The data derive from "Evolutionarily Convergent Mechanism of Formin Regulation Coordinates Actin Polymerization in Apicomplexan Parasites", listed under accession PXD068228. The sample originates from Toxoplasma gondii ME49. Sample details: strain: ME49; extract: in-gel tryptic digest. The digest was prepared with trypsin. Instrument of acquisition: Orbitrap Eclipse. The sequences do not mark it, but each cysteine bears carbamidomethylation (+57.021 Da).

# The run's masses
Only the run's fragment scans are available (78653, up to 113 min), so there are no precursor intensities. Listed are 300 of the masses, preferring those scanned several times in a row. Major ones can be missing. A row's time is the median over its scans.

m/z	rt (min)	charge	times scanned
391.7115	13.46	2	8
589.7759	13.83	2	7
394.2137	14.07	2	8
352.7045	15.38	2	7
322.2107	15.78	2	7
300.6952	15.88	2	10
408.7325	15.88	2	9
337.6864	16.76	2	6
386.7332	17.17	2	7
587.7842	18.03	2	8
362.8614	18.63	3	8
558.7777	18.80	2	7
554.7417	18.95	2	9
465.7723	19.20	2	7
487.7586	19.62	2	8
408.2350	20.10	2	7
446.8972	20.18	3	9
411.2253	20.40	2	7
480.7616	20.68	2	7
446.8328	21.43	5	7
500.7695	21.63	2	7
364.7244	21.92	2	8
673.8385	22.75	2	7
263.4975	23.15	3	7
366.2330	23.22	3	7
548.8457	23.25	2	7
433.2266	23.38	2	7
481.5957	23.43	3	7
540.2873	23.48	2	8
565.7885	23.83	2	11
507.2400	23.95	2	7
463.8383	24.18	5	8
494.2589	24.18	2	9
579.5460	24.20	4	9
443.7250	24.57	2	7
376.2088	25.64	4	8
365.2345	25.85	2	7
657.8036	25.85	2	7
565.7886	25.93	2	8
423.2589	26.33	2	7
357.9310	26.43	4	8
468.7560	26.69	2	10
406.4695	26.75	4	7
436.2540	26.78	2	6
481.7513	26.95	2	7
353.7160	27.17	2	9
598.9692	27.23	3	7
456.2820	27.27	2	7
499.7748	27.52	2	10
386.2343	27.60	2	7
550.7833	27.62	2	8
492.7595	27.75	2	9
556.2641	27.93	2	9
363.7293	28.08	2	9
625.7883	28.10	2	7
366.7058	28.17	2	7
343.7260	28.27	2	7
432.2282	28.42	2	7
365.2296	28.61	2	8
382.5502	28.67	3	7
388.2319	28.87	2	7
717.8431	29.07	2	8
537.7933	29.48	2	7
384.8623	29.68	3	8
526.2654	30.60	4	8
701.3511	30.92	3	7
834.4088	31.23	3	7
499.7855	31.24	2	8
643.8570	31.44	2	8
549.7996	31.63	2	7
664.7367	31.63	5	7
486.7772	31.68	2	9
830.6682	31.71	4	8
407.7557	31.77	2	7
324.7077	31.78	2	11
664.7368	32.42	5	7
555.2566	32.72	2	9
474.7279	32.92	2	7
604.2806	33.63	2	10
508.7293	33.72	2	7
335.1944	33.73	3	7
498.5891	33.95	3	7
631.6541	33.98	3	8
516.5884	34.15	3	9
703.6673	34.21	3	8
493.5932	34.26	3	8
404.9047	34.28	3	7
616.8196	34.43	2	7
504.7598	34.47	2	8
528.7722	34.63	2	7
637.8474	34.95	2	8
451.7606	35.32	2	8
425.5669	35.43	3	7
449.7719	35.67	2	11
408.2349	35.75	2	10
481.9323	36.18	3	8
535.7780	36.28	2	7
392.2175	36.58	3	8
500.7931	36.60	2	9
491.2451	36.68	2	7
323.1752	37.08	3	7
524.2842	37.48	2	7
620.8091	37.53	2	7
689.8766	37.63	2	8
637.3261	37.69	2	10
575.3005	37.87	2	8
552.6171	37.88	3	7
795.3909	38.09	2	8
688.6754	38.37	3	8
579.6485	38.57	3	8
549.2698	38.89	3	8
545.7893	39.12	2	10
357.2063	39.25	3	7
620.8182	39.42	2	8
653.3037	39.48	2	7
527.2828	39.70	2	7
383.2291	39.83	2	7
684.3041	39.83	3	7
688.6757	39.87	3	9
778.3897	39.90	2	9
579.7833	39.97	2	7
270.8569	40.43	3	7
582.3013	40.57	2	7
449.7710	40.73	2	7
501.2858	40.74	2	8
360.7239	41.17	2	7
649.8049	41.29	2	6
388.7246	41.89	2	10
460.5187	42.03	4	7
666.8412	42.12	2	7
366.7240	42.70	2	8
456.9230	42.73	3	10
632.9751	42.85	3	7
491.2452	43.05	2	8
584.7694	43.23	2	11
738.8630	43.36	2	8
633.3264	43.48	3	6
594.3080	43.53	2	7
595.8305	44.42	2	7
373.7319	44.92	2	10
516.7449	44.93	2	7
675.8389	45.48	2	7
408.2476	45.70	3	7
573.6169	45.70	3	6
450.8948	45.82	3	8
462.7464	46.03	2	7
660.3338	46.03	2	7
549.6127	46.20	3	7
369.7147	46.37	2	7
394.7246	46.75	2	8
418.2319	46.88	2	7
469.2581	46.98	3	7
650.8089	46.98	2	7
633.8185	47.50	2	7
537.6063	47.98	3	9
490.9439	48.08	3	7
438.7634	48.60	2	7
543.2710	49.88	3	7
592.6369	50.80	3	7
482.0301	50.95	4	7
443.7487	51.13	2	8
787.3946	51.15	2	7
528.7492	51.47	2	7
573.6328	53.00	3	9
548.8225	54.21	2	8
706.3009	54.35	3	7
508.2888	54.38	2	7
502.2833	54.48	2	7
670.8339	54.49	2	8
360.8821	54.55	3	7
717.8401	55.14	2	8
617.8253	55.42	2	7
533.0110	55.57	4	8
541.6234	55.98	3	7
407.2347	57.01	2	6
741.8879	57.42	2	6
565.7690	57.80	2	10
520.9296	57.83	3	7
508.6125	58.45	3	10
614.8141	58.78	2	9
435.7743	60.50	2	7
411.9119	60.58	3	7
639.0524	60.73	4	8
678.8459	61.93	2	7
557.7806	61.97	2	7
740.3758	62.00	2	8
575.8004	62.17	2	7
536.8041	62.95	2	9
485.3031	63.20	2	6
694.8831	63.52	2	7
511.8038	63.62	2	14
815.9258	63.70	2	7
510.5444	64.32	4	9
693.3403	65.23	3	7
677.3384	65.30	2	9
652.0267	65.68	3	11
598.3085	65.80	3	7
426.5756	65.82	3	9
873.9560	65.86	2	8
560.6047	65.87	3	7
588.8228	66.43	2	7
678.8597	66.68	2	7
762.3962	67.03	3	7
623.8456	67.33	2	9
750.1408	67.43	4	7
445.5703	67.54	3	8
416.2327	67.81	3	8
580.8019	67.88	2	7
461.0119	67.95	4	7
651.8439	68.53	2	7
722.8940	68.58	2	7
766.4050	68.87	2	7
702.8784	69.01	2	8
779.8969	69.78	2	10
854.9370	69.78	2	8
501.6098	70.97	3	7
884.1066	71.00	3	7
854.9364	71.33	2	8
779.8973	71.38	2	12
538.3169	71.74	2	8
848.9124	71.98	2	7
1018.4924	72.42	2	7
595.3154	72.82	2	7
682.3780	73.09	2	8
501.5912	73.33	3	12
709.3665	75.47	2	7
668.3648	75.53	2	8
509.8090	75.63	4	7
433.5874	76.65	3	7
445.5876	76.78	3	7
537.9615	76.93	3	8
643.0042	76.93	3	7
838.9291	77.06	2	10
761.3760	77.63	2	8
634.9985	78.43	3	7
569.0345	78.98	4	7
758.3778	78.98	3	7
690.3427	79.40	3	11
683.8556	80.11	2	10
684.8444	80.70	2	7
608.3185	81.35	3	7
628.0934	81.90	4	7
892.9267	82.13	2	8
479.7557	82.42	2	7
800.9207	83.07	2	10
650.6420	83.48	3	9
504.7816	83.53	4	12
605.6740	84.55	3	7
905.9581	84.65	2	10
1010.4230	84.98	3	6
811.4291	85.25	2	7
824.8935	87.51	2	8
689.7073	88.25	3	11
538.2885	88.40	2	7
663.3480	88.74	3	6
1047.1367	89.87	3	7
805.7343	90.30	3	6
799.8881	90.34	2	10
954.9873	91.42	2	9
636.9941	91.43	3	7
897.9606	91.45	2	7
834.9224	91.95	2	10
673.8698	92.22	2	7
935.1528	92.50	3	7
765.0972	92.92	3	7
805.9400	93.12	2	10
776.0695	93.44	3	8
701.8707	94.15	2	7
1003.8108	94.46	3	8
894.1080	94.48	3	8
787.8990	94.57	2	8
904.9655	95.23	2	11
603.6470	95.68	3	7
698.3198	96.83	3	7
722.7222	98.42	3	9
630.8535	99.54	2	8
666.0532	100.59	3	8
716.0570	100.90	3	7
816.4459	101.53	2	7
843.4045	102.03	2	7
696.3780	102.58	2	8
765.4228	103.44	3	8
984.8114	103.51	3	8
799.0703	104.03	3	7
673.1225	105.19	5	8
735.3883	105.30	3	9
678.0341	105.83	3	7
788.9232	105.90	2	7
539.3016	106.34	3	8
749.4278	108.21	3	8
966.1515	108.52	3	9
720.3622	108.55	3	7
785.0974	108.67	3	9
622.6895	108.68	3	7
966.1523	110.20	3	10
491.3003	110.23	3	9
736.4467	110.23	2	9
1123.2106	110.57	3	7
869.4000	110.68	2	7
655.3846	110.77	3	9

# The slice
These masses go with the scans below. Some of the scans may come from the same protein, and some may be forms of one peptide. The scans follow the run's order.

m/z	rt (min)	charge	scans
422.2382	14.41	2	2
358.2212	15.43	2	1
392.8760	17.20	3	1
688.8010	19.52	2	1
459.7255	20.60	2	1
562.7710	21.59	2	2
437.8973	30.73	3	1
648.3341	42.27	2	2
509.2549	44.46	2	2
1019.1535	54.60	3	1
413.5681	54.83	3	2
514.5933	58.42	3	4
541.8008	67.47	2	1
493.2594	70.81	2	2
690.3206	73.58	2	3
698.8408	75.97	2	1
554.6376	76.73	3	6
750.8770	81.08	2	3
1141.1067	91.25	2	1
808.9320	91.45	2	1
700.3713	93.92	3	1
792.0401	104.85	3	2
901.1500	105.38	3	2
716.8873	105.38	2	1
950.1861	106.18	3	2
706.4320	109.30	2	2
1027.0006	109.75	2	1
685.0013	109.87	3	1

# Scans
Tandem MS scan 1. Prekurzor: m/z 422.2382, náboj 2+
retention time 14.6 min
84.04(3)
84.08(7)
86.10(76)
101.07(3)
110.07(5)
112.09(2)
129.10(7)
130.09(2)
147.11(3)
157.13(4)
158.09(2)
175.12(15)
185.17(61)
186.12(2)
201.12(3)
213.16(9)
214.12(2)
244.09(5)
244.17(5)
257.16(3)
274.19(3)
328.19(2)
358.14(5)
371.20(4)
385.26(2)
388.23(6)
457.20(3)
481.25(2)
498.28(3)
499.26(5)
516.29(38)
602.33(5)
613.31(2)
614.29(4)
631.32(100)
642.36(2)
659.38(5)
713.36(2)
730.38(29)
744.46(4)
Assigned peaks:
  84.04 immonium Q-NH3
  86.10 immonium L/I
  101.07 immonium Q
  112.09 immonium R-NH3
  158.09 y1-NH3
  175.12 y1
  185.17 a2
  186.12 internal NV-CO
  213.16 b2
  214.12 internal NV
  244.09 internal DQ
  257.16 y2-NH3
  274.19 y2
  328.19 b3
  358.14 internal DQN
  371.20 y3-NH3
  388.23 y3
  457.20 internal VDQN
  498.28 y4-H2O
  499.26 y4-NH3
  516.29 y4
  613.31 y5-H2O
  614.29 y5-NH3
  631.32 y5
  713.36 y6-NH3
  730.38 y6
Top candidate: LVDQNVR (99%)
Protein: Bacterial alpha-2-macroglobulin MG10 domain-containing protein (TGME49_215910, A0A125YHY7)

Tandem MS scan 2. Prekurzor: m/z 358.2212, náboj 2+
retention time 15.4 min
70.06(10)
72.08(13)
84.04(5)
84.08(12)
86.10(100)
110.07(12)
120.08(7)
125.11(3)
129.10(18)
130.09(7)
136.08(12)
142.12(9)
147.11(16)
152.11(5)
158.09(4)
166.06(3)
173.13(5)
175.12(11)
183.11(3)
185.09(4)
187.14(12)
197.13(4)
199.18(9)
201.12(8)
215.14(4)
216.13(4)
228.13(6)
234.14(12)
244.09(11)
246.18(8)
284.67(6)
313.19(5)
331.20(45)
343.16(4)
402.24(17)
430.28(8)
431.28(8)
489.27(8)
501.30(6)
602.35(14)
Assigned peaks:
  70.06 immonium P
  72.08 immonium V
  84.08 immonium K-NH3
  86.10 immonium L/I
  129.10 y1-H2O
  130.09 y1-NH3
  147.11 y1
  173.13 internal TV-CO
  183.11 internal TV-H2O
  185.09 internal PS
  187.14 a2
  197.13 b2-H2O
  201.12 internal TV
  215.14 b2
  216.13 y2-H2O
  234.14 y2
  313.19 y3-H2O
  331.20 y3
  402.24 y4
  501.30 y5
  602.35 y6
Top candidate: LTVAPSK (99%)
Protein: Bacterial alpha-2-macroglobulin MG10 domain-containing protein (TGME49_215910, A0A125YHY7)

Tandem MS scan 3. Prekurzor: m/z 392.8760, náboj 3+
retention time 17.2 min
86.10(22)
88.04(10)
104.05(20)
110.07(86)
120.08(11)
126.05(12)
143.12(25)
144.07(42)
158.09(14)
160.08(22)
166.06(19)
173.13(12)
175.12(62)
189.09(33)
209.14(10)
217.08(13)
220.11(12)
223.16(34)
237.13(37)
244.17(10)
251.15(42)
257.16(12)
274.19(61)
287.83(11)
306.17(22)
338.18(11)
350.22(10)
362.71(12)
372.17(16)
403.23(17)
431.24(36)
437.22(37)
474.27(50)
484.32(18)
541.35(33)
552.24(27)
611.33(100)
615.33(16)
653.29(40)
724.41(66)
Assigned peaks:
  86.10 immonium L/I
  88.04 a1
  110.07 immonium H
  158.09 y1-NH3
  175.12 y1
  189.09 a2
  209.14 internal VH-CO
  217.08 b2
  223.16 internal HL-CO
  237.13 internal VH
  251.15 internal HL
  257.16 y2-NH3
  274.19 y2
  287.83 y7^3
  306.17 y5^2
  338.18 internal TVH
  350.22 internal VHL
  362.71 y6^2
  403.23 y3
  431.24 y7^2
  437.22 internal HAEV
  474.27 y4
  611.33 y5
  724.41 y6
Top candidate: DTVHLHAEVR (99%)
Protein: Bacterial alpha-2-macroglobulin MG10 domain-containing protein (TGME49_215910, A0A125YHY7)

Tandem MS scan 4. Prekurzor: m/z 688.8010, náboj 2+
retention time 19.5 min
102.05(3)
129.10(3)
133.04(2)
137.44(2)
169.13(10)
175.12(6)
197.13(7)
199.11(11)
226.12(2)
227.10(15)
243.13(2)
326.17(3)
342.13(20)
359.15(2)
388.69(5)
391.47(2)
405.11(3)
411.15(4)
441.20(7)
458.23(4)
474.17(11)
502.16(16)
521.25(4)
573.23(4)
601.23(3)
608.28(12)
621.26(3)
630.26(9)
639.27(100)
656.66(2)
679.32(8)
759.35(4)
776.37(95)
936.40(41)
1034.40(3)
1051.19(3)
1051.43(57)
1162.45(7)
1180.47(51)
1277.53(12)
Assigned peaks:
  102.05 immonium E
  133.04 immonium C(cam)
  169.13 a2
  175.12 y1
  197.13 b2
  199.11 internal PE-CO
  227.10 internal PE
  326.17 b3
  342.13 internal PED
  388.69 y7^2
  405.11 internal EDC
  441.20 b4
  502.16 internal PEDC
  521.25 y4
  573.23 a5
  601.23 b5
  608.28 y5
  630.26 y11-H2O^2
  639.27 y11^2
  679.32 y6
  759.35 y7-NH3
  776.37 y7
  936.40 y8
  1034.40 y9-NH3
  1051.43 y9
  1162.45 y10-H2O
  1180.47 y10
  1277.53 y11
Top candidate: VPEDCPASCSVR (99%)
Protein: Bacterial alpha-2-macroglobulin MG10 domain-containing protein (TGME49_215910, A0A125YHY7)

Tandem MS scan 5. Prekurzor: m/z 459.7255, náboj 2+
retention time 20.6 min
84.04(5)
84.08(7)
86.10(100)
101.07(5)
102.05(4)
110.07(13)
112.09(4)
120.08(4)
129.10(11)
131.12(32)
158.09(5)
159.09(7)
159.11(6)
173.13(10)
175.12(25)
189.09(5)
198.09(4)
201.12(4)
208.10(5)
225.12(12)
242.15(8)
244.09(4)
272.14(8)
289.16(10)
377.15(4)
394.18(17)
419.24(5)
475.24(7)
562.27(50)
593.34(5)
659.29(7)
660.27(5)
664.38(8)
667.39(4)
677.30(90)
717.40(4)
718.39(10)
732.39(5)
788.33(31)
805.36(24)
Assigned peaks:
  84.04 immonium Q-NH3
  86.10 immonium L/I
  101.07 immonium Q
  112.09 immonium R-NH3
  158.09 y1-NH3
  159.09 immonium W
  175.12 y1
  225.12 b2-NH3
  242.15 b2
  244.09 internal QD
  272.14 y2-NH3
  289.16 y2
  394.18 y6-H2O^2
  475.24 y3
  562.27 y4
  659.29 y5-H2O
  660.27 y5-NH3
  677.30 y5
  788.33 y6-NH3
  805.36 y6
Top candidate: LQDSWNR (99%)
Protein: Bacterial alpha-2-macroglobulin MG10 domain-containing protein (TGME49_215910, A0A125YHY7)

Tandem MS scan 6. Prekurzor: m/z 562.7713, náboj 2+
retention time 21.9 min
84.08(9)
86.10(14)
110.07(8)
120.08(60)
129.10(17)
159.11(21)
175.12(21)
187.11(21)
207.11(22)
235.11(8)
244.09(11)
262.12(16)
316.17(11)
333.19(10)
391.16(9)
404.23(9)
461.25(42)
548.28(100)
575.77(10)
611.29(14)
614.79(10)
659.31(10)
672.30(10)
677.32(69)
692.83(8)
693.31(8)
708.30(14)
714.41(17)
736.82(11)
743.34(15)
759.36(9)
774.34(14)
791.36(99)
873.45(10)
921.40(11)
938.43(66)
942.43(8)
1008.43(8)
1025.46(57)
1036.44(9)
Assigned peaks:
  120.08 immonium F
  159.11 a2
  175.12 y1
  187.11 b2
  207.11 internal SF-CO
  235.11 internal SF
  244.09 internal NE
  262.12 internal FN
  316.17 b3-H2O
  333.19 y3
  391.16 internal FNE
  404.23 y4
  461.25 y5
  548.28 y6
  659.31 y7-H2O
  677.32 y7
  774.34 b8-H2O
  791.36 y8
  921.40 y9-NH3
  938.43 y9
  1008.43 y10-NH3
  1025.46 y10
Top candidate: VSFNESGASAR (99%)
Protein: Bacterial alpha-2-macroglobulin MG10 domain-containing protein (TGME49_215910, A0A125YHY7)

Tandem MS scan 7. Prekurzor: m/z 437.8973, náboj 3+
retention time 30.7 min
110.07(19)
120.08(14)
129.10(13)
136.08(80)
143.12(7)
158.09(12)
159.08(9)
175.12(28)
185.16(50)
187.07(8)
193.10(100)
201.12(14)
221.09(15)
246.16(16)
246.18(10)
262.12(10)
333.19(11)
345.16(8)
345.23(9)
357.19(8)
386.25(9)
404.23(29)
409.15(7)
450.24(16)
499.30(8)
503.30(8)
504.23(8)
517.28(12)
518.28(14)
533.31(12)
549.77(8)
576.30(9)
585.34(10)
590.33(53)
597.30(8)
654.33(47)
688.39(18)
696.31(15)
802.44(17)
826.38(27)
Assigned peaks:
  110.07 immonium H
  158.09 y1-NH3
  175.12 y1
  246.16 y2
  333.19 y3
  404.23 y4
  503.30 y5
  696.31 b6
  802.44 y8
Top candidate: LQMHGELVASAR (90%)
Protein: Bacterial alpha-2-macroglobulin MG10 domain-containing protein (TGME49_215910, A0A125YHY7)

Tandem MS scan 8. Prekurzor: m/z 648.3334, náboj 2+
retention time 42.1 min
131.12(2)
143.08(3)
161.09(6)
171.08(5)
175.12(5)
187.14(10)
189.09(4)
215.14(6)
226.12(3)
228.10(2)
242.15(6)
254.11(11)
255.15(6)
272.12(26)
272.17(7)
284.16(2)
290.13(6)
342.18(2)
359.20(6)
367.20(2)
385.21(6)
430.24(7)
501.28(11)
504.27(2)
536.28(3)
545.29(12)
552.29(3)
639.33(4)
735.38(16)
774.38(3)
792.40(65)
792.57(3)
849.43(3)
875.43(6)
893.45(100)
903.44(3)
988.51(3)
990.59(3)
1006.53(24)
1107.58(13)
Assigned peaks:
  143.08 internal AA
  161.09 a2
  171.08 b2-H2O
  175.12 y1
  187.14 internal TL-CO
  189.09 b2
  215.14 internal TL
  255.15 y2-NH3
  272.12 b3-H2O
  272.17 y2
  290.13 b3
  342.18 y3-NH3
  359.20 y3
  385.21 b4-H2O
  430.24 y4
  501.28 y5
  504.27 b5
  545.29 y11-H2O^2
  639.33 precursor-H2O^2
  735.38 y7
  774.38 y8-H2O
  792.40 y8
  875.43 y9-H2O
  893.45 y9
  988.51 y10-H2O
  1006.53 y10
  1107.58 y11
Top candidate: TSTLTGSFAASPR (99%)
Protein: Bacterial alpha-2-macroglobulin MG10 domain-containing protein (TGME49_215910, A0A125YHY7)

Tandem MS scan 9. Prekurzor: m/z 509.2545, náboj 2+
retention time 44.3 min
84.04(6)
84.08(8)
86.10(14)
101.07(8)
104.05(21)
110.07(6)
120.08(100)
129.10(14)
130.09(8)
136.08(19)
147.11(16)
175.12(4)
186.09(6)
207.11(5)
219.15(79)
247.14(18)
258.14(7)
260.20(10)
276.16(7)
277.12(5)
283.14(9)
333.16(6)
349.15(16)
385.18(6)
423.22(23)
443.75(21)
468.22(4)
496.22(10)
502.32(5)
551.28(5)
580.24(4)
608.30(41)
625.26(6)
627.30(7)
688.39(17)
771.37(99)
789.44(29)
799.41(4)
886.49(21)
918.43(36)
Assigned peaks:
  84.04 immonium E-H2O
  84.08 immonium K-NH3
  101.07 immonium Q
  120.08 immonium F
  129.10 y1-H2O
  130.09 y1-NH3
  136.08 immonium Y
  147.11 y1
  186.09 internal GQ
  219.15 a2
  247.14 b2
  258.14 y2-H2O
  276.16 y2
  277.12 internal FE
  333.16 internal GQF
  349.15 internal YGQ
  423.22 y3
  496.22 internal FYGQ
  551.28 y4
  608.30 y5
  771.37 y6
  918.43 y7
Top candidate: VFYGQFEK (99%)
Protein: Bacterial alpha-2-macroglobulin MG10 domain-containing protein (TGME49_215910, A0A125YHY7)

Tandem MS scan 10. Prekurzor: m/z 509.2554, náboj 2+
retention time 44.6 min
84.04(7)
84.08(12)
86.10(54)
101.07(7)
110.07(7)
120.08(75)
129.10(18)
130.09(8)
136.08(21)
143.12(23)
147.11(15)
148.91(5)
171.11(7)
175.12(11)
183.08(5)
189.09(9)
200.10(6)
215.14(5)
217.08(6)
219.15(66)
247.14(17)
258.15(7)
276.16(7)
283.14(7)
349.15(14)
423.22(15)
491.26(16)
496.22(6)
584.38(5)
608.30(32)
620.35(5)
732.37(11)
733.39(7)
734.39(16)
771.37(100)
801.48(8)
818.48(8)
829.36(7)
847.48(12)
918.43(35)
The same precursor as scan 9 and at about the same time. Recurring here: scan 9's b2, y1, y2, y3, y5, y6 and y7.
Assigned peaks:
  84.04 immonium E-H2O
  84.08 immonium K-NH3
  101.07 immonium Q
  120.08 immonium F
  129.10 y1-H2O
  130.09 y1-NH3
  136.08 immonium Y
  147.11 y1
  219.15 a2
  247.14 b2
  258.15 y2-H2O
  276.16 y2
  349.15 internal YGQ
  423.22 y3
  496.22 internal FYGQ
  608.30 y5
  771.37 y6
  918.43 y7
Top candidate: VFYGQFEK (99%)
Protein: Bacterial alpha-2-macroglobulin MG10 domain-containing protein (TGME49_215910, A0A125YHY7)

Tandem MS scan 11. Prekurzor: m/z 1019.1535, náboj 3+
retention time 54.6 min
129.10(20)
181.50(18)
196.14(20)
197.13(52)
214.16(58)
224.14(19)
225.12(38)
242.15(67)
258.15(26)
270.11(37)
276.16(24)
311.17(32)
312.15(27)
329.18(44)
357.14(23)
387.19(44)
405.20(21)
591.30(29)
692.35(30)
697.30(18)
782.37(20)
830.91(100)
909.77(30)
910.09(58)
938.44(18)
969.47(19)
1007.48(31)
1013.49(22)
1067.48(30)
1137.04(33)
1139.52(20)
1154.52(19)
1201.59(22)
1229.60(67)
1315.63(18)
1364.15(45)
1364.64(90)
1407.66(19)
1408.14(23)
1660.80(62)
Assigned peaks:
  129.10 y1-H2O
  214.16 a2
  224.14 b2-H2O
  225.12 b2-NH3
  242.15 b2
  258.15 y2-H2O
  270.11 internal PGD
  276.16 y2
  311.17 b3-H2O
  312.15 b3-NH3
  329.18 b3
  357.14 internal SPGD
  387.19 y3-H2O
  405.20 y3
  591.30 y5
  692.35 y6
  782.37 y14^2
  830.91 y15^2
  909.77 y27^3
  910.09 y27^3 iso1
  1007.48 y18-NH3^2
  1013.49 precursor-NH3^3
  1137.04 y21^2
  1229.60 y24^2
  1315.63 y26^2
  1364.15 y27^2
  1364.64 y27^2 iso1
  1407.66 y28^2
  1660.80 y15
Top candidate: QLSPGDGGAGGQQLEPPREDSTSVTSVEEK (90%)
Protein: Bacterial alpha-2-macroglobulin MG10 domain-containing protein (TGME49_215910, A0A125YHY7)

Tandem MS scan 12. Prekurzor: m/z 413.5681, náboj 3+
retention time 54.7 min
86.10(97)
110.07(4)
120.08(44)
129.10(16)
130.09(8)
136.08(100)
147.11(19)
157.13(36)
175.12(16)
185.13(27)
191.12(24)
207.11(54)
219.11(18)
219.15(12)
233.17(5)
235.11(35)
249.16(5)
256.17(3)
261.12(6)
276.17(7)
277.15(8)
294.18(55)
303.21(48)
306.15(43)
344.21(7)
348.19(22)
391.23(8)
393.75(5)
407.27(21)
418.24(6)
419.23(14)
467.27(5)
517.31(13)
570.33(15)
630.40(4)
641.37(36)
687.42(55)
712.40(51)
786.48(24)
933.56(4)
Assigned peaks:
  86.10 immonium L/I
  120.08 immonium F
  136.08 immonium Y
  175.12 y1
  191.12 internal AF-CO
  207.11 a2
  219.11 internal AF
  235.11 b2
  303.21 y2
  306.15 b3
  344.21 y6^2
  393.75 y7^2
  418.24 y3
  517.31 y4
  630.40 y5
  687.42 y6
  786.48 y7
  933.56 y8
Top candidate: AYAFVGIVDKR (99%)
Protein: Bacterial alpha-2-macroglobulin MG10 domain-containing protein (TGME49_215910, A0A125YHY7)

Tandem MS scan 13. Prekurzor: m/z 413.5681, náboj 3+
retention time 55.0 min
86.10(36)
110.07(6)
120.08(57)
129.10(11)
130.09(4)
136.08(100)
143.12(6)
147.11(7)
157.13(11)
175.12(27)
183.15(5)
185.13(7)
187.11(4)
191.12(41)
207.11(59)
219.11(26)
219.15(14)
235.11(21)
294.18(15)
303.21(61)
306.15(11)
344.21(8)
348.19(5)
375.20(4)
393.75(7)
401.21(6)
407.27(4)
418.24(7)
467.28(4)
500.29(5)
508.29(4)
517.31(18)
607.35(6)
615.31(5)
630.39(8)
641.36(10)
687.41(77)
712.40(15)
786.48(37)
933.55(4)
The same precursor as scan 12 and at about the same time. The peaks in common include scan 12's y3, y4, y5, y6, y6^2, y7, y7^2 and y8.
Assigned peaks:
  86.10 immonium L/I
  120.08 immonium F
  136.08 immonium Y
  175.12 y1
  191.12 internal AF-CO
  207.11 a2
  219.11 internal AF
  235.11 b2
  303.21 y2
  306.15 b3
  344.21 y6^2
  375.20 internal AFVG
  393.75 y7^2
  401.21 y3-NH3
  418.24 y3
  467.28 y8^2
  500.29 y4-NH3
  517.31 y4
  630.39 y5
  687.41 y6
  786.48 y7
  933.55 y8
Top candidate: AYAFVGIVDKR (99%)
Protein: Bacterial alpha-2-macroglobulin MG10 domain-containing protein (TGME49_215910, A0A125YHY7)

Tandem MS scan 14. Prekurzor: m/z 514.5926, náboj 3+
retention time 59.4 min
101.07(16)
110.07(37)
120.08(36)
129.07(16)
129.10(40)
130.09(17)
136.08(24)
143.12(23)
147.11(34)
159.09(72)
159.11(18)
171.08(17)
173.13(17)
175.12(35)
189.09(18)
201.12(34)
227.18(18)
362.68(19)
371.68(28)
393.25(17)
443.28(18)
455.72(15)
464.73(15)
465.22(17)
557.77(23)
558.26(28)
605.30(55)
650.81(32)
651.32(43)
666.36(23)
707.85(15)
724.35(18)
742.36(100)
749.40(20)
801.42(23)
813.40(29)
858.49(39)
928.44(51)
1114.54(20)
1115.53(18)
Assigned peaks:
  101.07 a2
  110.07 immonium H
  129.07 b2
  159.09 immonium W
  173.13 internal LS-CO
  175.12 y1
  201.12 internal LS
  362.68 y6-H2O^2
  371.68 y6^2
  455.72 y7-H2O^2
  464.73 y7^2
  465.22 y7^2 iso1
  557.77 y8^2
  558.26 y8^2 iso1
  605.30 y5
  650.81 y10^2
  651.32 y10^2 iso1
  724.35 y6-H2O
  742.36 y6
  928.44 y7
Top candidate: GALSVWWHTQSNR (99%)
Protein: Bacterial alpha-2-macroglobulin MG10 domain-containing protein (TGME49_215910, A0A125YHY7)

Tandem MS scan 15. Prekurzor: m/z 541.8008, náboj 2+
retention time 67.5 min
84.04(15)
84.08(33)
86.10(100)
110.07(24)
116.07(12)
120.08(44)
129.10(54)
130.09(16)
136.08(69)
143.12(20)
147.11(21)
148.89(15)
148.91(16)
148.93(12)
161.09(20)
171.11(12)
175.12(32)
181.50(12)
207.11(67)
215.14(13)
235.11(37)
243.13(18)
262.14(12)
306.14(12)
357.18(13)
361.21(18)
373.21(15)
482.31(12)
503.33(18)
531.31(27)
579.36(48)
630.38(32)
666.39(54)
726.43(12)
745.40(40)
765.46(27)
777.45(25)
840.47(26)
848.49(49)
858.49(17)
Relative to scan 12, this peptide measures about 156.10 Da lighter. Recurring here: scan 12's b2 and b3. Shifted by that mass: that scan's y3 to 262.14 (y2 here), y4 to 361.21 (y3 here), y6 to 531.31 (y5 here), y7 to 630.38 (y6 here), y8 to 777.45 (y7 here).
Assigned peaks:
  84.08 immonium K-NH3
  86.10 immonium L/I
  120.08 immonium F
  129.10 y1-H2O
  130.09 y1-NH3
  136.08 immonium Y
  143.12 internal GI-CO
  147.11 y1
  171.11 internal GI
  207.11 a2
  235.11 b2
  262.14 y2
  306.14 b3
  361.21 y3
  531.31 y5
  630.38 y6
  777.45 y7
  848.49 y8
Top candidate: AYAFVGIVDK (99%)
Protein: Bacterial alpha-2-macroglobulin MG10 domain-containing protein (TGME49_215910, A0A125YHY7)

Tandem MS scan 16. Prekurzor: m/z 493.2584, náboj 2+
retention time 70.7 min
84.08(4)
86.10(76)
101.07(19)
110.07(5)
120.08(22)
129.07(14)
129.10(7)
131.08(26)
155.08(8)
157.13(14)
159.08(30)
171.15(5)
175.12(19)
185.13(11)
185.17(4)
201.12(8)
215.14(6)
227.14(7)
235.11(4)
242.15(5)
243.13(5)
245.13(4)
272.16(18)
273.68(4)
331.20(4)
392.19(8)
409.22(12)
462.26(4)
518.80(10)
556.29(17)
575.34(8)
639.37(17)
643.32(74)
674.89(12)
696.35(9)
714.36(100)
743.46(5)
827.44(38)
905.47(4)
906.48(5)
Assigned peaks:
  86.10 immonium L/I
  120.08 immonium F
  131.08 a2
  157.13 internal AL-CO
  159.08 b2
  175.12 y1
  185.13 internal AL
  235.11 internal SF
  245.13 y2-NH3
  272.16 b3
  392.19 y3-NH3
  409.22 y3
  556.29 y4
  643.32 y5
  696.35 y6-H2O
  714.36 y6
  827.44 y7
Top candidate: SALASFFSR (99%)
Protein: Bacterial alpha-2-macroglobulin MG10 domain-containing protein (TGME49_215910, A0A125YHY7)

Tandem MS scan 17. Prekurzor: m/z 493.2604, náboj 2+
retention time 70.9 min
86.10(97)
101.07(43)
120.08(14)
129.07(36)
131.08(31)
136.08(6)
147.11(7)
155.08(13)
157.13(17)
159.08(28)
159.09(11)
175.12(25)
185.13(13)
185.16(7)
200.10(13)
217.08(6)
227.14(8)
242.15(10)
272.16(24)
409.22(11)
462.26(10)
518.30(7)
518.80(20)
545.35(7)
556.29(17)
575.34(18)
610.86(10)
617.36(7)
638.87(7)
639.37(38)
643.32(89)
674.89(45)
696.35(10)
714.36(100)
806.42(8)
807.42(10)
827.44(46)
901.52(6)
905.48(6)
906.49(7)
The same precursor as scan 16 and at about the same time. Shared peaks include that scan's b2, b3, y1, y3, y4, y5, y6 and y7.
Assigned peaks:
  86.10 immonium L/I
  120.08 immonium F
  131.08 a2
  157.13 internal AL-CO
  159.08 b2
  175.12 y1
  185.13 internal AL
  272.16 b3
  409.22 y3
  556.29 y4
  643.32 y5
  696.35 y6-H2O
  714.36 y6
  827.44 y7
Top candidate: SALASFFSR (99%)
Protein: Bacterial alpha-2-macroglobulin MG10 domain-containing protein (TGME49_215910, A0A125YHY7)

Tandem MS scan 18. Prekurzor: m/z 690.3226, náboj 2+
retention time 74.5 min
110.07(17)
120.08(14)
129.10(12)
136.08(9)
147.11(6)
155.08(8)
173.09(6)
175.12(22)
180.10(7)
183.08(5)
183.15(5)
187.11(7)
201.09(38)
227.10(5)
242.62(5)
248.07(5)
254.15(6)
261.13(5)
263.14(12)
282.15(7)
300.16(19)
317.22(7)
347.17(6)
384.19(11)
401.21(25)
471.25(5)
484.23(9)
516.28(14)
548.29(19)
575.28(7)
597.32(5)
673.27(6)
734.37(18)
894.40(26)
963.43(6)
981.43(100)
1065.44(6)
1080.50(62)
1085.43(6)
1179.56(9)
Assigned peaks:
  120.08 immonium F
  173.09 a2
  175.12 y1
  183.08 b2-H2O
  187.11 internal VS
  201.09 b2
  227.10 internal PE
  248.07 internal SC
  282.15 b3-H2O
  300.16 b3
  384.19 y3-NH3
  401.21 y3
  548.29 y4
  734.37 y5
  894.40 y6
  963.43 y7-H2O
  981.43 y7
  1080.50 y8
  1179.56 y9
Top candidate: EAVVSCWFPER (99%)
Protein: Bacterial alpha-2-macroglobulin MG10 domain-containing protein (TGME49_215910, A0A125YHY7)

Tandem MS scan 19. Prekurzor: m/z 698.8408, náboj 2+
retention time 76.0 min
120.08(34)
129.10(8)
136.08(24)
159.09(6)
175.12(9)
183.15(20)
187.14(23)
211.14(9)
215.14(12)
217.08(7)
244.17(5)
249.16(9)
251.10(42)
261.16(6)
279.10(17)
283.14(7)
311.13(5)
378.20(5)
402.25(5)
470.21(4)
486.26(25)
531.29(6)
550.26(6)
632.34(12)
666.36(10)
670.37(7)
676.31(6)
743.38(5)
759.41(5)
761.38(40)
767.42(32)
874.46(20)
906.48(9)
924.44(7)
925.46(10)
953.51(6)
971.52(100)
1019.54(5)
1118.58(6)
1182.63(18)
Assigned peaks:
  120.08 immonium F
  136.08 immonium Y
  175.12 y1
  183.15 internal PI-CO
  211.14 internal PI
  251.10 a2
  279.10 b2
  402.25 y4
  486.26 y9^2
  531.29 y5
  632.34 y6
  743.38 y7-H2O
  761.38 y7
  874.46 y8
  953.51 y9-H2O
  971.52 y9
  1118.58 y10
Top candidate: DYFPIETEVGAR (99%)
Protein: Bacterial alpha-2-macroglobulin MG10 domain-containing protein (TGME49_215910, A0A125YHY7)

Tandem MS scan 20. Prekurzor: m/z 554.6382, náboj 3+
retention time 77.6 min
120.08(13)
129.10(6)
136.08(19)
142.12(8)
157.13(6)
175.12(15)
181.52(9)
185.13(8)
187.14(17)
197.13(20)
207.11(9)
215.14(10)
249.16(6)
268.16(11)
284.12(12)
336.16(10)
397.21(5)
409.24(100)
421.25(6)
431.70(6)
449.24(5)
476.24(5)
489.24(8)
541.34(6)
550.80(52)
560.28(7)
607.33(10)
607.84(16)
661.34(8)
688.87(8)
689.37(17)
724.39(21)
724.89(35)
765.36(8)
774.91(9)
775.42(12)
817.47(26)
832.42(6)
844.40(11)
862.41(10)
Assigned peaks:
  120.08 immonium F
  136.08 immonium Y
  175.12 y1
  187.14 a2
  197.13 b2-H2O
  215.14 b2
  268.16 b3-H2O
  284.12 internal PAD
  336.16 internal TAY
  397.21 internal LPAD
  409.24 y6^2
  449.24 b4
  550.80 y9^2
  607.33 y10^2
  688.87 y11^2
  724.39 y12^2
  724.89 y12^2 iso1
  774.91 y13^2
  817.47 y6
Top candidate: LTAYLPADPEIFRR (99%)
Protein: Bacterial alpha-2-macroglobulin MG10 domain-containing protein (TGME49_215910, A0A125YHY7)

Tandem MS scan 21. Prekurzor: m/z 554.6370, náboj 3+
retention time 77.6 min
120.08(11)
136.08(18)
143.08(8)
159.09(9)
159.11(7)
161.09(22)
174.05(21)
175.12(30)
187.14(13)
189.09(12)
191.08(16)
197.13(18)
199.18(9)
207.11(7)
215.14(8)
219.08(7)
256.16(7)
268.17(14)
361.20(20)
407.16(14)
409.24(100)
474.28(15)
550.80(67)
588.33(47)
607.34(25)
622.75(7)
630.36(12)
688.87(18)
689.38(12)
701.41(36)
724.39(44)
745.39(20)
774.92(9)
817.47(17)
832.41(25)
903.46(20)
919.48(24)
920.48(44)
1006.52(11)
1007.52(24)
Same precursor as scan 20 and at about the same time. Shared peaks include that scan's y1, y6, y6^2, y9^2, y10^2, y11^2, y12^2 and y13^2.
Assigned peaks:
  120.08 immonium F
  136.08 immonium Y
  175.12 y1
  187.14 a2
  197.13 b2-H2O
  215.14 b2
  268.17 b3-H2O
  409.24 y6^2
  550.80 y9^2
  607.34 y10^2
  688.87 y11^2
  724.39 y12^2
  774.92 y13^2
  817.47 y6
Top candidate: LTAYLPADPEIFRR (99%)
Protein: Bacterial alpha-2-macroglobulin MG10 domain-containing protein (TGME49_215910, A0A125YHY7)

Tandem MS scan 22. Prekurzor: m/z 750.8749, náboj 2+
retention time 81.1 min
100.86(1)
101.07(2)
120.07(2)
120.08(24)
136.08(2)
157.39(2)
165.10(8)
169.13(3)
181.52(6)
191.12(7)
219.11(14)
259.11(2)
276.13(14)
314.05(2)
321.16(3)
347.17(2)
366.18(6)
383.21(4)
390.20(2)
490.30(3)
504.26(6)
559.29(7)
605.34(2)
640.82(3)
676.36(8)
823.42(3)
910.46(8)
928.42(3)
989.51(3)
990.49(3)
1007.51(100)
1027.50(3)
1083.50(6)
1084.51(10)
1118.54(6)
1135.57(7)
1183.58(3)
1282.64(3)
Assigned peaks:
  101.07 immonium Q
  120.08 immonium F
  191.12 a2
  219.11 b2
  276.13 internal FQ
  347.17 internal AFQ
  366.18 b3
  490.30 y4
  504.26 y9^2
  559.29 y10-H2O^2
  676.36 y6
  910.46 y8
  989.51 y9-H2O
  990.49 y9-NH3
  1007.51 y9
  1118.54 y10-NH3
  1135.57 y10
  1282.64 y11
Top candidate: FAFQPSFGETTLR (99%)
Protein: Bacterial alpha-2-macroglobulin MG10 domain-containing protein (TGME49_215910, A0A125YHY7)

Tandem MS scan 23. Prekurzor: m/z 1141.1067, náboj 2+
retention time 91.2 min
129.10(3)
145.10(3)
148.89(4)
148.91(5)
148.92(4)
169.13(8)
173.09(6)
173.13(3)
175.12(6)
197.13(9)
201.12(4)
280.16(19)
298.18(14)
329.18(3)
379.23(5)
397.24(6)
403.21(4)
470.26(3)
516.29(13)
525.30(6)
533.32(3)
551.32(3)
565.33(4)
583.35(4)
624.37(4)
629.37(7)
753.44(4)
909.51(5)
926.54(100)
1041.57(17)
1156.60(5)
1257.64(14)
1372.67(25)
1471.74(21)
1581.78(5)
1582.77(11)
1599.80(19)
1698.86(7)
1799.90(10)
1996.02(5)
Assigned peaks:
  145.10 a2
  169.13 internal PV-CO
  173.09 b2
  173.13 internal VT-CO
  175.12 y1
  197.13 internal PV
  201.12 internal VT
  280.16 internal PVT-H2O
  298.18 internal PVT
  329.18 internal TVQ
  397.24 internal PVTV
  403.21 y3
  516.29 y4
  525.30 internal PVTVQ
  565.33 b6-H2O
  583.35 b6
  624.37 internal PVTVQV
  629.37 y5
  909.51 y8-NH3
  926.54 y8
  1041.57 y9
  1156.60 y10
  1257.64 y11
  1372.67 y12
  1471.74 y13
  1581.78 y14-H2O
  1582.77 y14-NH3
  1599.80 y14
  1698.86 y15
  1799.90 y16
  1996.02 y18
Top candidate: TALPVTVQVDTDDPSLILNNR (99%)
Protein: Bacterial alpha-2-macroglobulin MG10 domain-containing protein (TGME49_215910, A0A125YHY7)

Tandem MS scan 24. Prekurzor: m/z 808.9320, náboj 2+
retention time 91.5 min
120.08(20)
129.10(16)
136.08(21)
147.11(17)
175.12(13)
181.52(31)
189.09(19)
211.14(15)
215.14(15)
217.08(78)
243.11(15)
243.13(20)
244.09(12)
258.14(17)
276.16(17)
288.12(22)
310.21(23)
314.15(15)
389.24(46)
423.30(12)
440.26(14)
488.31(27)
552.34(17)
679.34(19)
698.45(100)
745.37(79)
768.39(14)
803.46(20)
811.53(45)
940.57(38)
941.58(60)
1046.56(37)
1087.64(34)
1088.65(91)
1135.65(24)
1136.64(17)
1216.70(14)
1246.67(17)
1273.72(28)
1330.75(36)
Assigned peaks:
  120.08 immonium F
  129.10 y1-H2O
  147.11 y1
  189.09 a2
  211.14 internal LP
  215.14 internal EL-CO
  217.08 b2
  243.11 internal GGQ
  243.13 internal EL
  244.09 internal DAG
  258.14 y2-H2O
  276.16 y2
  288.12 b3
  310.21 internal PLV
  314.15 internal AGGQ
  389.24 y3
  423.30 internal LPLV
  488.31 y4
  552.34 internal PLVLE
  698.45 y6
  811.53 y7
  940.57 y8
  1087.64 y9
Top candidate: TDAGGQFELPLVLEK (99%)
Protein: Bacterial alpha-2-macroglobulin MG10 domain-containing protein (TGME49_215910, A0A125YHY7)

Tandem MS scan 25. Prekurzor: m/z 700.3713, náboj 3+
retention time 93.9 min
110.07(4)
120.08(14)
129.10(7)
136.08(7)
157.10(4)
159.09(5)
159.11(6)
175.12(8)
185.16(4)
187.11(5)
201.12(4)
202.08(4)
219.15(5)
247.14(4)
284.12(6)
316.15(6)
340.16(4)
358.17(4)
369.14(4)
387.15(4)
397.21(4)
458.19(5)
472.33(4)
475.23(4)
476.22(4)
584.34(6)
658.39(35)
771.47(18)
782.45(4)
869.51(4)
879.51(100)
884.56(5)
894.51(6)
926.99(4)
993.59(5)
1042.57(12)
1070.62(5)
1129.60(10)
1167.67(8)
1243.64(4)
Assigned peaks:
  159.11 a2
  175.12 y1
  187.11 b2
  284.12 internal PGE
  316.15 b3
  397.21 internal PGEL
  472.33 y4
  584.34 y11^2
  658.39 y6
  771.47 y7
  884.56 y8
  1070.62 y10
  1167.67 y11
Top candidate: SVELSEGETPGELIGEVVVR (90%)
Protein: Bacterial alpha-2-macroglobulin MG10 domain-containing protein (TGME49_215910, A0A125YHY7)

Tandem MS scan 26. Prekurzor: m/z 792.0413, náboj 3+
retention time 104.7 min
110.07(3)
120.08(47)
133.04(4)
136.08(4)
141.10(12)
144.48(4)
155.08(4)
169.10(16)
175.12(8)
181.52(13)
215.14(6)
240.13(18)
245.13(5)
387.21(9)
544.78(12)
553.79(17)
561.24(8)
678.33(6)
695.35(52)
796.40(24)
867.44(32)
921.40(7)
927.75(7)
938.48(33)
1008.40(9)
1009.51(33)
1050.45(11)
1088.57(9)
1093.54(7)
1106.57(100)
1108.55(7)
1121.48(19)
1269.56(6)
Assigned peaks:
  120.08 immonium F
  133.04 immonium C(cam)
  141.10 internal PA-CO
  169.10 internal PA
  175.12 y1
  240.13 internal PAA
  245.13 internal FP
  387.21 b3
  544.78 y10-H2O^2
  553.79 y10^2
  695.35 y5
  796.40 y6
  867.44 y7
  921.40 b7
  938.48 y8
  1009.51 y9
  1050.45 b8
  1106.57 y10
  1121.48 b9
Top candidate: ILCTCCLEAFPAAATPFFER (99%)
Protein: Bacterial alpha-2-macroglobulin MG10 domain-containing protein (TGME49_215910, A0A125YHY7)

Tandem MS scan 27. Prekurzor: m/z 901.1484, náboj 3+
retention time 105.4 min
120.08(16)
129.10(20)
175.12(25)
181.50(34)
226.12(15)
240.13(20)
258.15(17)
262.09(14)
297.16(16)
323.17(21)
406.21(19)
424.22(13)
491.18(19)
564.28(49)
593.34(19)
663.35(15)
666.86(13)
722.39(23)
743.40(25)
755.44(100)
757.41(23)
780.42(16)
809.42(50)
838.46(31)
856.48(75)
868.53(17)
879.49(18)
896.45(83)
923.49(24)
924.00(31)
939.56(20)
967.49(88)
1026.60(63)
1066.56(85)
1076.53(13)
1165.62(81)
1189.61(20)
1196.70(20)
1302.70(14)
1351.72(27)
Assigned peaks:
  120.08 immonium F
  175.12 y1
  226.12 internal PQ
  240.13 b3-H2O
  258.15 b3
  323.17 internal PPQ
  424.22 internal PPQT
  593.34 y5
  722.39 y6
  743.40 b8
  809.42 y7
  838.46 b9-H2O
  856.48 b9
  896.45 y8
  923.49 y18^2
  924.00 y18^2 iso1
  967.49 y9
  1066.56 y10
  1165.62 y11
  1351.72 y13
Top candidate: VTGLTGDVLPPQTASVVVASSEFSLAR (90%)
Protein: Bacterial alpha-2-macroglobulin MG10 domain-containing protein (TGME49_215910, A0A125YHY7)
Likely interfering peptide: EKPTFGDTSLLLGM[Oxidation]GLSALPQALAQK (3+, m/z 901.48): y7 755.44, y8 868.53, y9 939.56, y10 1026.60, b10 1076.53, b11 1189.61, y12 1196.70, b12 1302.70

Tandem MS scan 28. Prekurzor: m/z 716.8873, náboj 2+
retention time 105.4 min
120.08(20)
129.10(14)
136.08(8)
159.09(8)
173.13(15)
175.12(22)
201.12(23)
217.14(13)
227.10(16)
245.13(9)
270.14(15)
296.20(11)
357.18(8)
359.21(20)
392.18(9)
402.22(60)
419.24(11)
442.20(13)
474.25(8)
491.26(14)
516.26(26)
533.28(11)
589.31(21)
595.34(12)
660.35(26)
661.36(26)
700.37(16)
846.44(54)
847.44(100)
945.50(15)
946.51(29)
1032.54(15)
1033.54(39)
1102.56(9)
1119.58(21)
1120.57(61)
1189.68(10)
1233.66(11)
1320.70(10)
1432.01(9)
Assigned peaks:
  159.09 immonium W
  173.13 a2
  175.12 y1
  201.12 b2
  296.20 b3-H2O
  359.21 y3
  589.31 y5
  660.35 y6
  846.44 y7
  945.50 y8
  1032.54 y9
  1102.56 y10-NH3
  1119.58 y10
Top candidate: LSLSSVWAMVSPR (99%)
Protein: Bacterial alpha-2-macroglobulin MG10 domain-containing protein (TGME49_215910, A0A125YHY7)

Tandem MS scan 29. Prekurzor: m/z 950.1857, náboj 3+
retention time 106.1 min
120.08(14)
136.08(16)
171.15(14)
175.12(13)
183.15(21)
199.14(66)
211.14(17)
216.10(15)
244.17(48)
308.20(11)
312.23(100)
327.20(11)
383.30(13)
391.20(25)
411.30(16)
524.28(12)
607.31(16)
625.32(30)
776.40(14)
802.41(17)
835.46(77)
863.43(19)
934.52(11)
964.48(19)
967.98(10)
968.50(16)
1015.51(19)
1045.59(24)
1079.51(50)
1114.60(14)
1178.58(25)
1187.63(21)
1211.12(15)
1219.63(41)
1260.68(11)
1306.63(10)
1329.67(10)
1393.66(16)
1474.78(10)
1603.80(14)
Assigned peaks:
  171.15 a2
  183.15 internal PL-CO
  199.14 b2
  211.14 internal PL
  216.10 internal SQ
  244.17 y2
  308.20 internal PPL
  312.23 b3
  327.20 y3-CH4SO
  383.30 a4
  391.20 y3
  411.30 b4
  625.32 internal PPLSET
  776.40 y7
  802.41 y15^2
  863.43 y8
  964.48 y9
  1015.51 y10-CH4SO
  1079.51 y10
  1178.58 y11
  1187.63 y23-CH4SO^2
  1211.12 y23-NH3^2
  1219.63 y23^2
  1306.63 y12
  1329.67 y13-CH4SO
  1393.66 y13
  1603.80 y15
Top candidate: VVLVPPLSETPLPISQVDTSSNALM[Oxidation]PK (99%)
Protein: Bacterial alpha-2-macroglobulin MG10 domain-containing protein (TGME49_215910, A0A125YHY7)

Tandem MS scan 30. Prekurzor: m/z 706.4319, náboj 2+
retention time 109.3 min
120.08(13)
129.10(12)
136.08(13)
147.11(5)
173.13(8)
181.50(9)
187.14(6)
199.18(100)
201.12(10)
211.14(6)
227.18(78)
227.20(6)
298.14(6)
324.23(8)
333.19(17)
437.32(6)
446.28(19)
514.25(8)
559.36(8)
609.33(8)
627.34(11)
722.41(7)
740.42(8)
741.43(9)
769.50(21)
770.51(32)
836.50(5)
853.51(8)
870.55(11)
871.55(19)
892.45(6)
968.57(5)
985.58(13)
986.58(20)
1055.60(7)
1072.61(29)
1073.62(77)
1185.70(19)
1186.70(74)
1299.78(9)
Assigned peaks:
  129.10 y1-H2O
  147.11 y1
  173.13 internal LS-CO
  199.18 a2
  201.12 internal LS
  211.14 internal PL
  227.18 b2
  324.23 internal PLI
  333.19 y2
  437.32 internal PLIL
  446.28 y3
  559.36 y4
  722.41 b7-H2O
  740.42 b7
  769.50 y6
  853.51 b8
  870.55 y7
  985.58 y8
  1055.60 y9-NH3
  1072.61 y9
  1185.70 y10
Top candidate: LLLSDTPLILWK (99%)
Protein: Bacterial alpha-2-macroglobulin MG10 domain-containing protein (TGME49_215910, A0A125YHY7)

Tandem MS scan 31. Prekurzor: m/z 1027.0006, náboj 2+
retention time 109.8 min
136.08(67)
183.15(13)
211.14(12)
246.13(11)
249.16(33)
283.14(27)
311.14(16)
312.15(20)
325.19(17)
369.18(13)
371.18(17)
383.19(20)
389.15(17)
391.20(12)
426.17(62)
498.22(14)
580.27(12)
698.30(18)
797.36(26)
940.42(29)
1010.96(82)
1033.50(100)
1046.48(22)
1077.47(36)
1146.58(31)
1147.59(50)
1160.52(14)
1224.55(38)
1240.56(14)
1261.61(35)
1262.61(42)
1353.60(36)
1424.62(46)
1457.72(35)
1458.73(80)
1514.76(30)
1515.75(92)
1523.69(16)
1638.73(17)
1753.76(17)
Assigned peaks:
  136.08 immonium Y
  283.14 a2
  311.14 b2
  312.15 internal PVD
  325.19 internal PQV
  369.18 internal GPVD
  383.19 internal DLGP
  426.17 b3
  580.27 y4
  1033.50 y8
  1146.58 y9
  1261.61 y10
  1262.61 y10 iso1
  1457.72 y12
  1514.76 y13
Top candidate: YFDLGPVDLPQVEEEFR (99%)
Protein: Bacterial alpha-2-macroglobulin MG10 domain-containing protein (TGME49_215910, A0A125YHY7)

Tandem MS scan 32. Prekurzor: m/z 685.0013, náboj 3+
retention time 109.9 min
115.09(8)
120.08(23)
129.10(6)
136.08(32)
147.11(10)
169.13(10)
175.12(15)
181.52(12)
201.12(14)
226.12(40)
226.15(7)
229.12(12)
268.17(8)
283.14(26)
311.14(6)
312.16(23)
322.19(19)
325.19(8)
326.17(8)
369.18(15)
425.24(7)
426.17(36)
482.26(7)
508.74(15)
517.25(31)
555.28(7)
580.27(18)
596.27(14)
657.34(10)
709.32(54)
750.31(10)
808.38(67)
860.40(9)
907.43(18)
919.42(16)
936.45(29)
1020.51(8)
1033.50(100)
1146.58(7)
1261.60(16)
The same neutral mass as scan 31, in a different charge state and at about the same time. Recurring here: that scan's b2, b3, y4, y8, y9 and y10.
Assigned peaks:
  120.08 immonium F
  136.08 immonium Y
  175.12 y1
  201.12 internal DL-CO
  226.12 y3^2
  229.12 internal DL
  268.17 internal LGP
  283.14 a2
  311.14 b2
  312.16 internal PVD
  322.19 y2
  325.19 internal PQV
  326.17 internal DLP
  369.18 internal GPVD
  425.24 internal PVDL
  426.17 b3
  508.74 y8-NH3^2
  517.25 y8^2
  580.27 y4
  596.27 b5
  709.32 y5
  808.38 y6
  907.43 b8
  919.42 y7-NH3
  936.45 y7
  1020.51 b9
  1033.50 y8
  1146.58 y9
  1261.60 y10
Top candidate: YFDLGPVDLPQVEEEFR (99%)
Protein: Bacterial alpha-2-macroglobulin MG10 domain-containing protein (TGME49_215910, A0A125YHY7)

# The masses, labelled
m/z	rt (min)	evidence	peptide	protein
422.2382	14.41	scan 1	LVDQNVR	Bacterial alpha-2-macroglobulin MG10 domain-containing protein (A0A125YHY7)
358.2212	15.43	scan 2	LTVAPSK	Bacterial alpha-2-macroglobulin MG10 domain-containing protein (A0A125YHY7)
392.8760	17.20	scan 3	DTVHLHAEVR	Bacterial alpha-2-macroglobulin MG10 domain-containing protein (A0A125YHY7)
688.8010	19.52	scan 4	VPEDCPASCSVR	Bacterial alpha-2-macroglobulin MG10 domain-containing protein (A0A125YHY7)
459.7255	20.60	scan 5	LQDSWNR	Bacterial alpha-2-macroglobulin MG10 domain-containing protein (A0A125YHY7)
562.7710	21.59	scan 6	VSFNESGASAR	Bacterial alpha-2-macroglobulin MG10 domain-containing protein (A0A125YHY7)
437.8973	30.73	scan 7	LQMHGELVASAR	Bacterial alpha-2-macroglobulin MG10 domain-containing protein (A0A125YHY7)
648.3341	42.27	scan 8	TSTLTGSFAASPR	Bacterial alpha-2-macroglobulin MG10 domain-containing protein (A0A125YHY7)
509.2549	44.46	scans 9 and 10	VFYGQFEK	Bacterial alpha-2-macroglobulin MG10 domain-containing protein (A0A125YHY7)
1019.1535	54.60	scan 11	QLSPGDGGAGGQQLEPPREDSTSVTSVEEK	Bacterial alpha-2-macroglobulin MG10 domain-containing protein (A0A125YHY7)
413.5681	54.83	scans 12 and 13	AYAFVGIVDKR	Bacterial alpha-2-macroglobulin MG10 domain-containing protein (A0A125YHY7)
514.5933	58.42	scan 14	GALSVWWHTQSNR	Bacterial alpha-2-macroglobulin MG10 domain-containing protein (A0A125YHY7)
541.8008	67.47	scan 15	AYAFVGIVDK	Bacterial alpha-2-macroglobulin MG10 domain-containing protein (A0A125YHY7)
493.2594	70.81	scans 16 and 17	SALASFFSR	Bacterial alpha-2-macroglobulin MG10 domain-containing protein (A0A125YHY7)
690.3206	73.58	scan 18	EAVVSCWFPER	Bacterial alpha-2-macroglobulin MG10 domain-containing protein (A0A125YHY7)
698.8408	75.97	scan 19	DYFPIETEVGAR	Bacterial alpha-2-macroglobulin MG10 domain-containing protein (A0A125YHY7)
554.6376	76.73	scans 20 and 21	LTAYLPADPEIFRR	Bacterial alpha-2-macroglobulin MG10 domain-containing protein (A0A125YHY7)
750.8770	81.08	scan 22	FAFQPSFGETTLR	Bacterial alpha-2-macroglobulin MG10 domain-containing protein (A0A125YHY7)
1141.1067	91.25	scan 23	TALPVTVQVDTDDPSLILNNR	Bacterial alpha-2-macroglobulin MG10 domain-containing protein (A0A125YHY7)
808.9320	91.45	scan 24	TDAGGQFELPLVLEK	Bacterial alpha-2-macroglobulin MG10 domain-containing protein (A0A125YHY7)
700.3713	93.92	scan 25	SVELSEGETPGELIGEVVVR	Bacterial alpha-2-macroglobulin MG10 domain-containing protein (A0A125YHY7)
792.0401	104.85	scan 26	ILCTCCLEAFPAAATPFFER	Bacterial alpha-2-macroglobulin MG10 domain-containing protein (A0A125YHY7)
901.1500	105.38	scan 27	VTGLTGDVLPPQTASVVVASSEFSLAR	Bacterial alpha-2-macroglobulin MG10 domain-containing protein (A0A125YHY7)
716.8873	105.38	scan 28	LSLSSVWAMVSPR	Bacterial alpha-2-macroglobulin MG10 domain-containing protein (A0A125YHY7)
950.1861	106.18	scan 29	VVLVPPLSETPLPISQVDTSSNALM[Oxidation]PK	Bacterial alpha-2-macroglobulin MG10 domain-containing protein (A0A125YHY7)
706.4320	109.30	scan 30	LLLSDTPLILWK	Bacterial alpha-2-macroglobulin MG10 domain-containing protein (A0A125YHY7)
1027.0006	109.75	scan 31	YFDLGPVDLPQVEEEFR	Bacterial alpha-2-macroglobulin MG10 domain-containing protein (A0A125YHY7)
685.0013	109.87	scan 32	YFDLGPVDLPQVEEEFR	Bacterial alpha-2-macroglobulin MG10 domain-containing protein (A0A125YHY7)

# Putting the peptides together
- Scans 1, 2, 3, 4, 5, 6, 7, 8, 9, 10, 11, 12, 13, 14, 15, 16, 17, 18, 19, 20, 21, 22, 23, 24, 25, 26, 27, 28, 29, 30, 31 and 32: 27 peptides of Bacterial alpha-2-macroglobulin MG10 domain-containing protein (TGME49_215910, A0A125YHY7). These scans cover residues 1201-1213, 1219-1225, 1269-1300, 1329-1355, 1591-1603, 1625-1663, 1665-1676, 1706-1716, 1744-1752, 1762-1789, 1792-1798, 1866-1878, 1940-1971, 2015-2022, 2064-2074, 2091-2111, 2143-2155, 2159-2188, 2256-2275, 2298-2309 and 2315-2328 of its 3029 residues.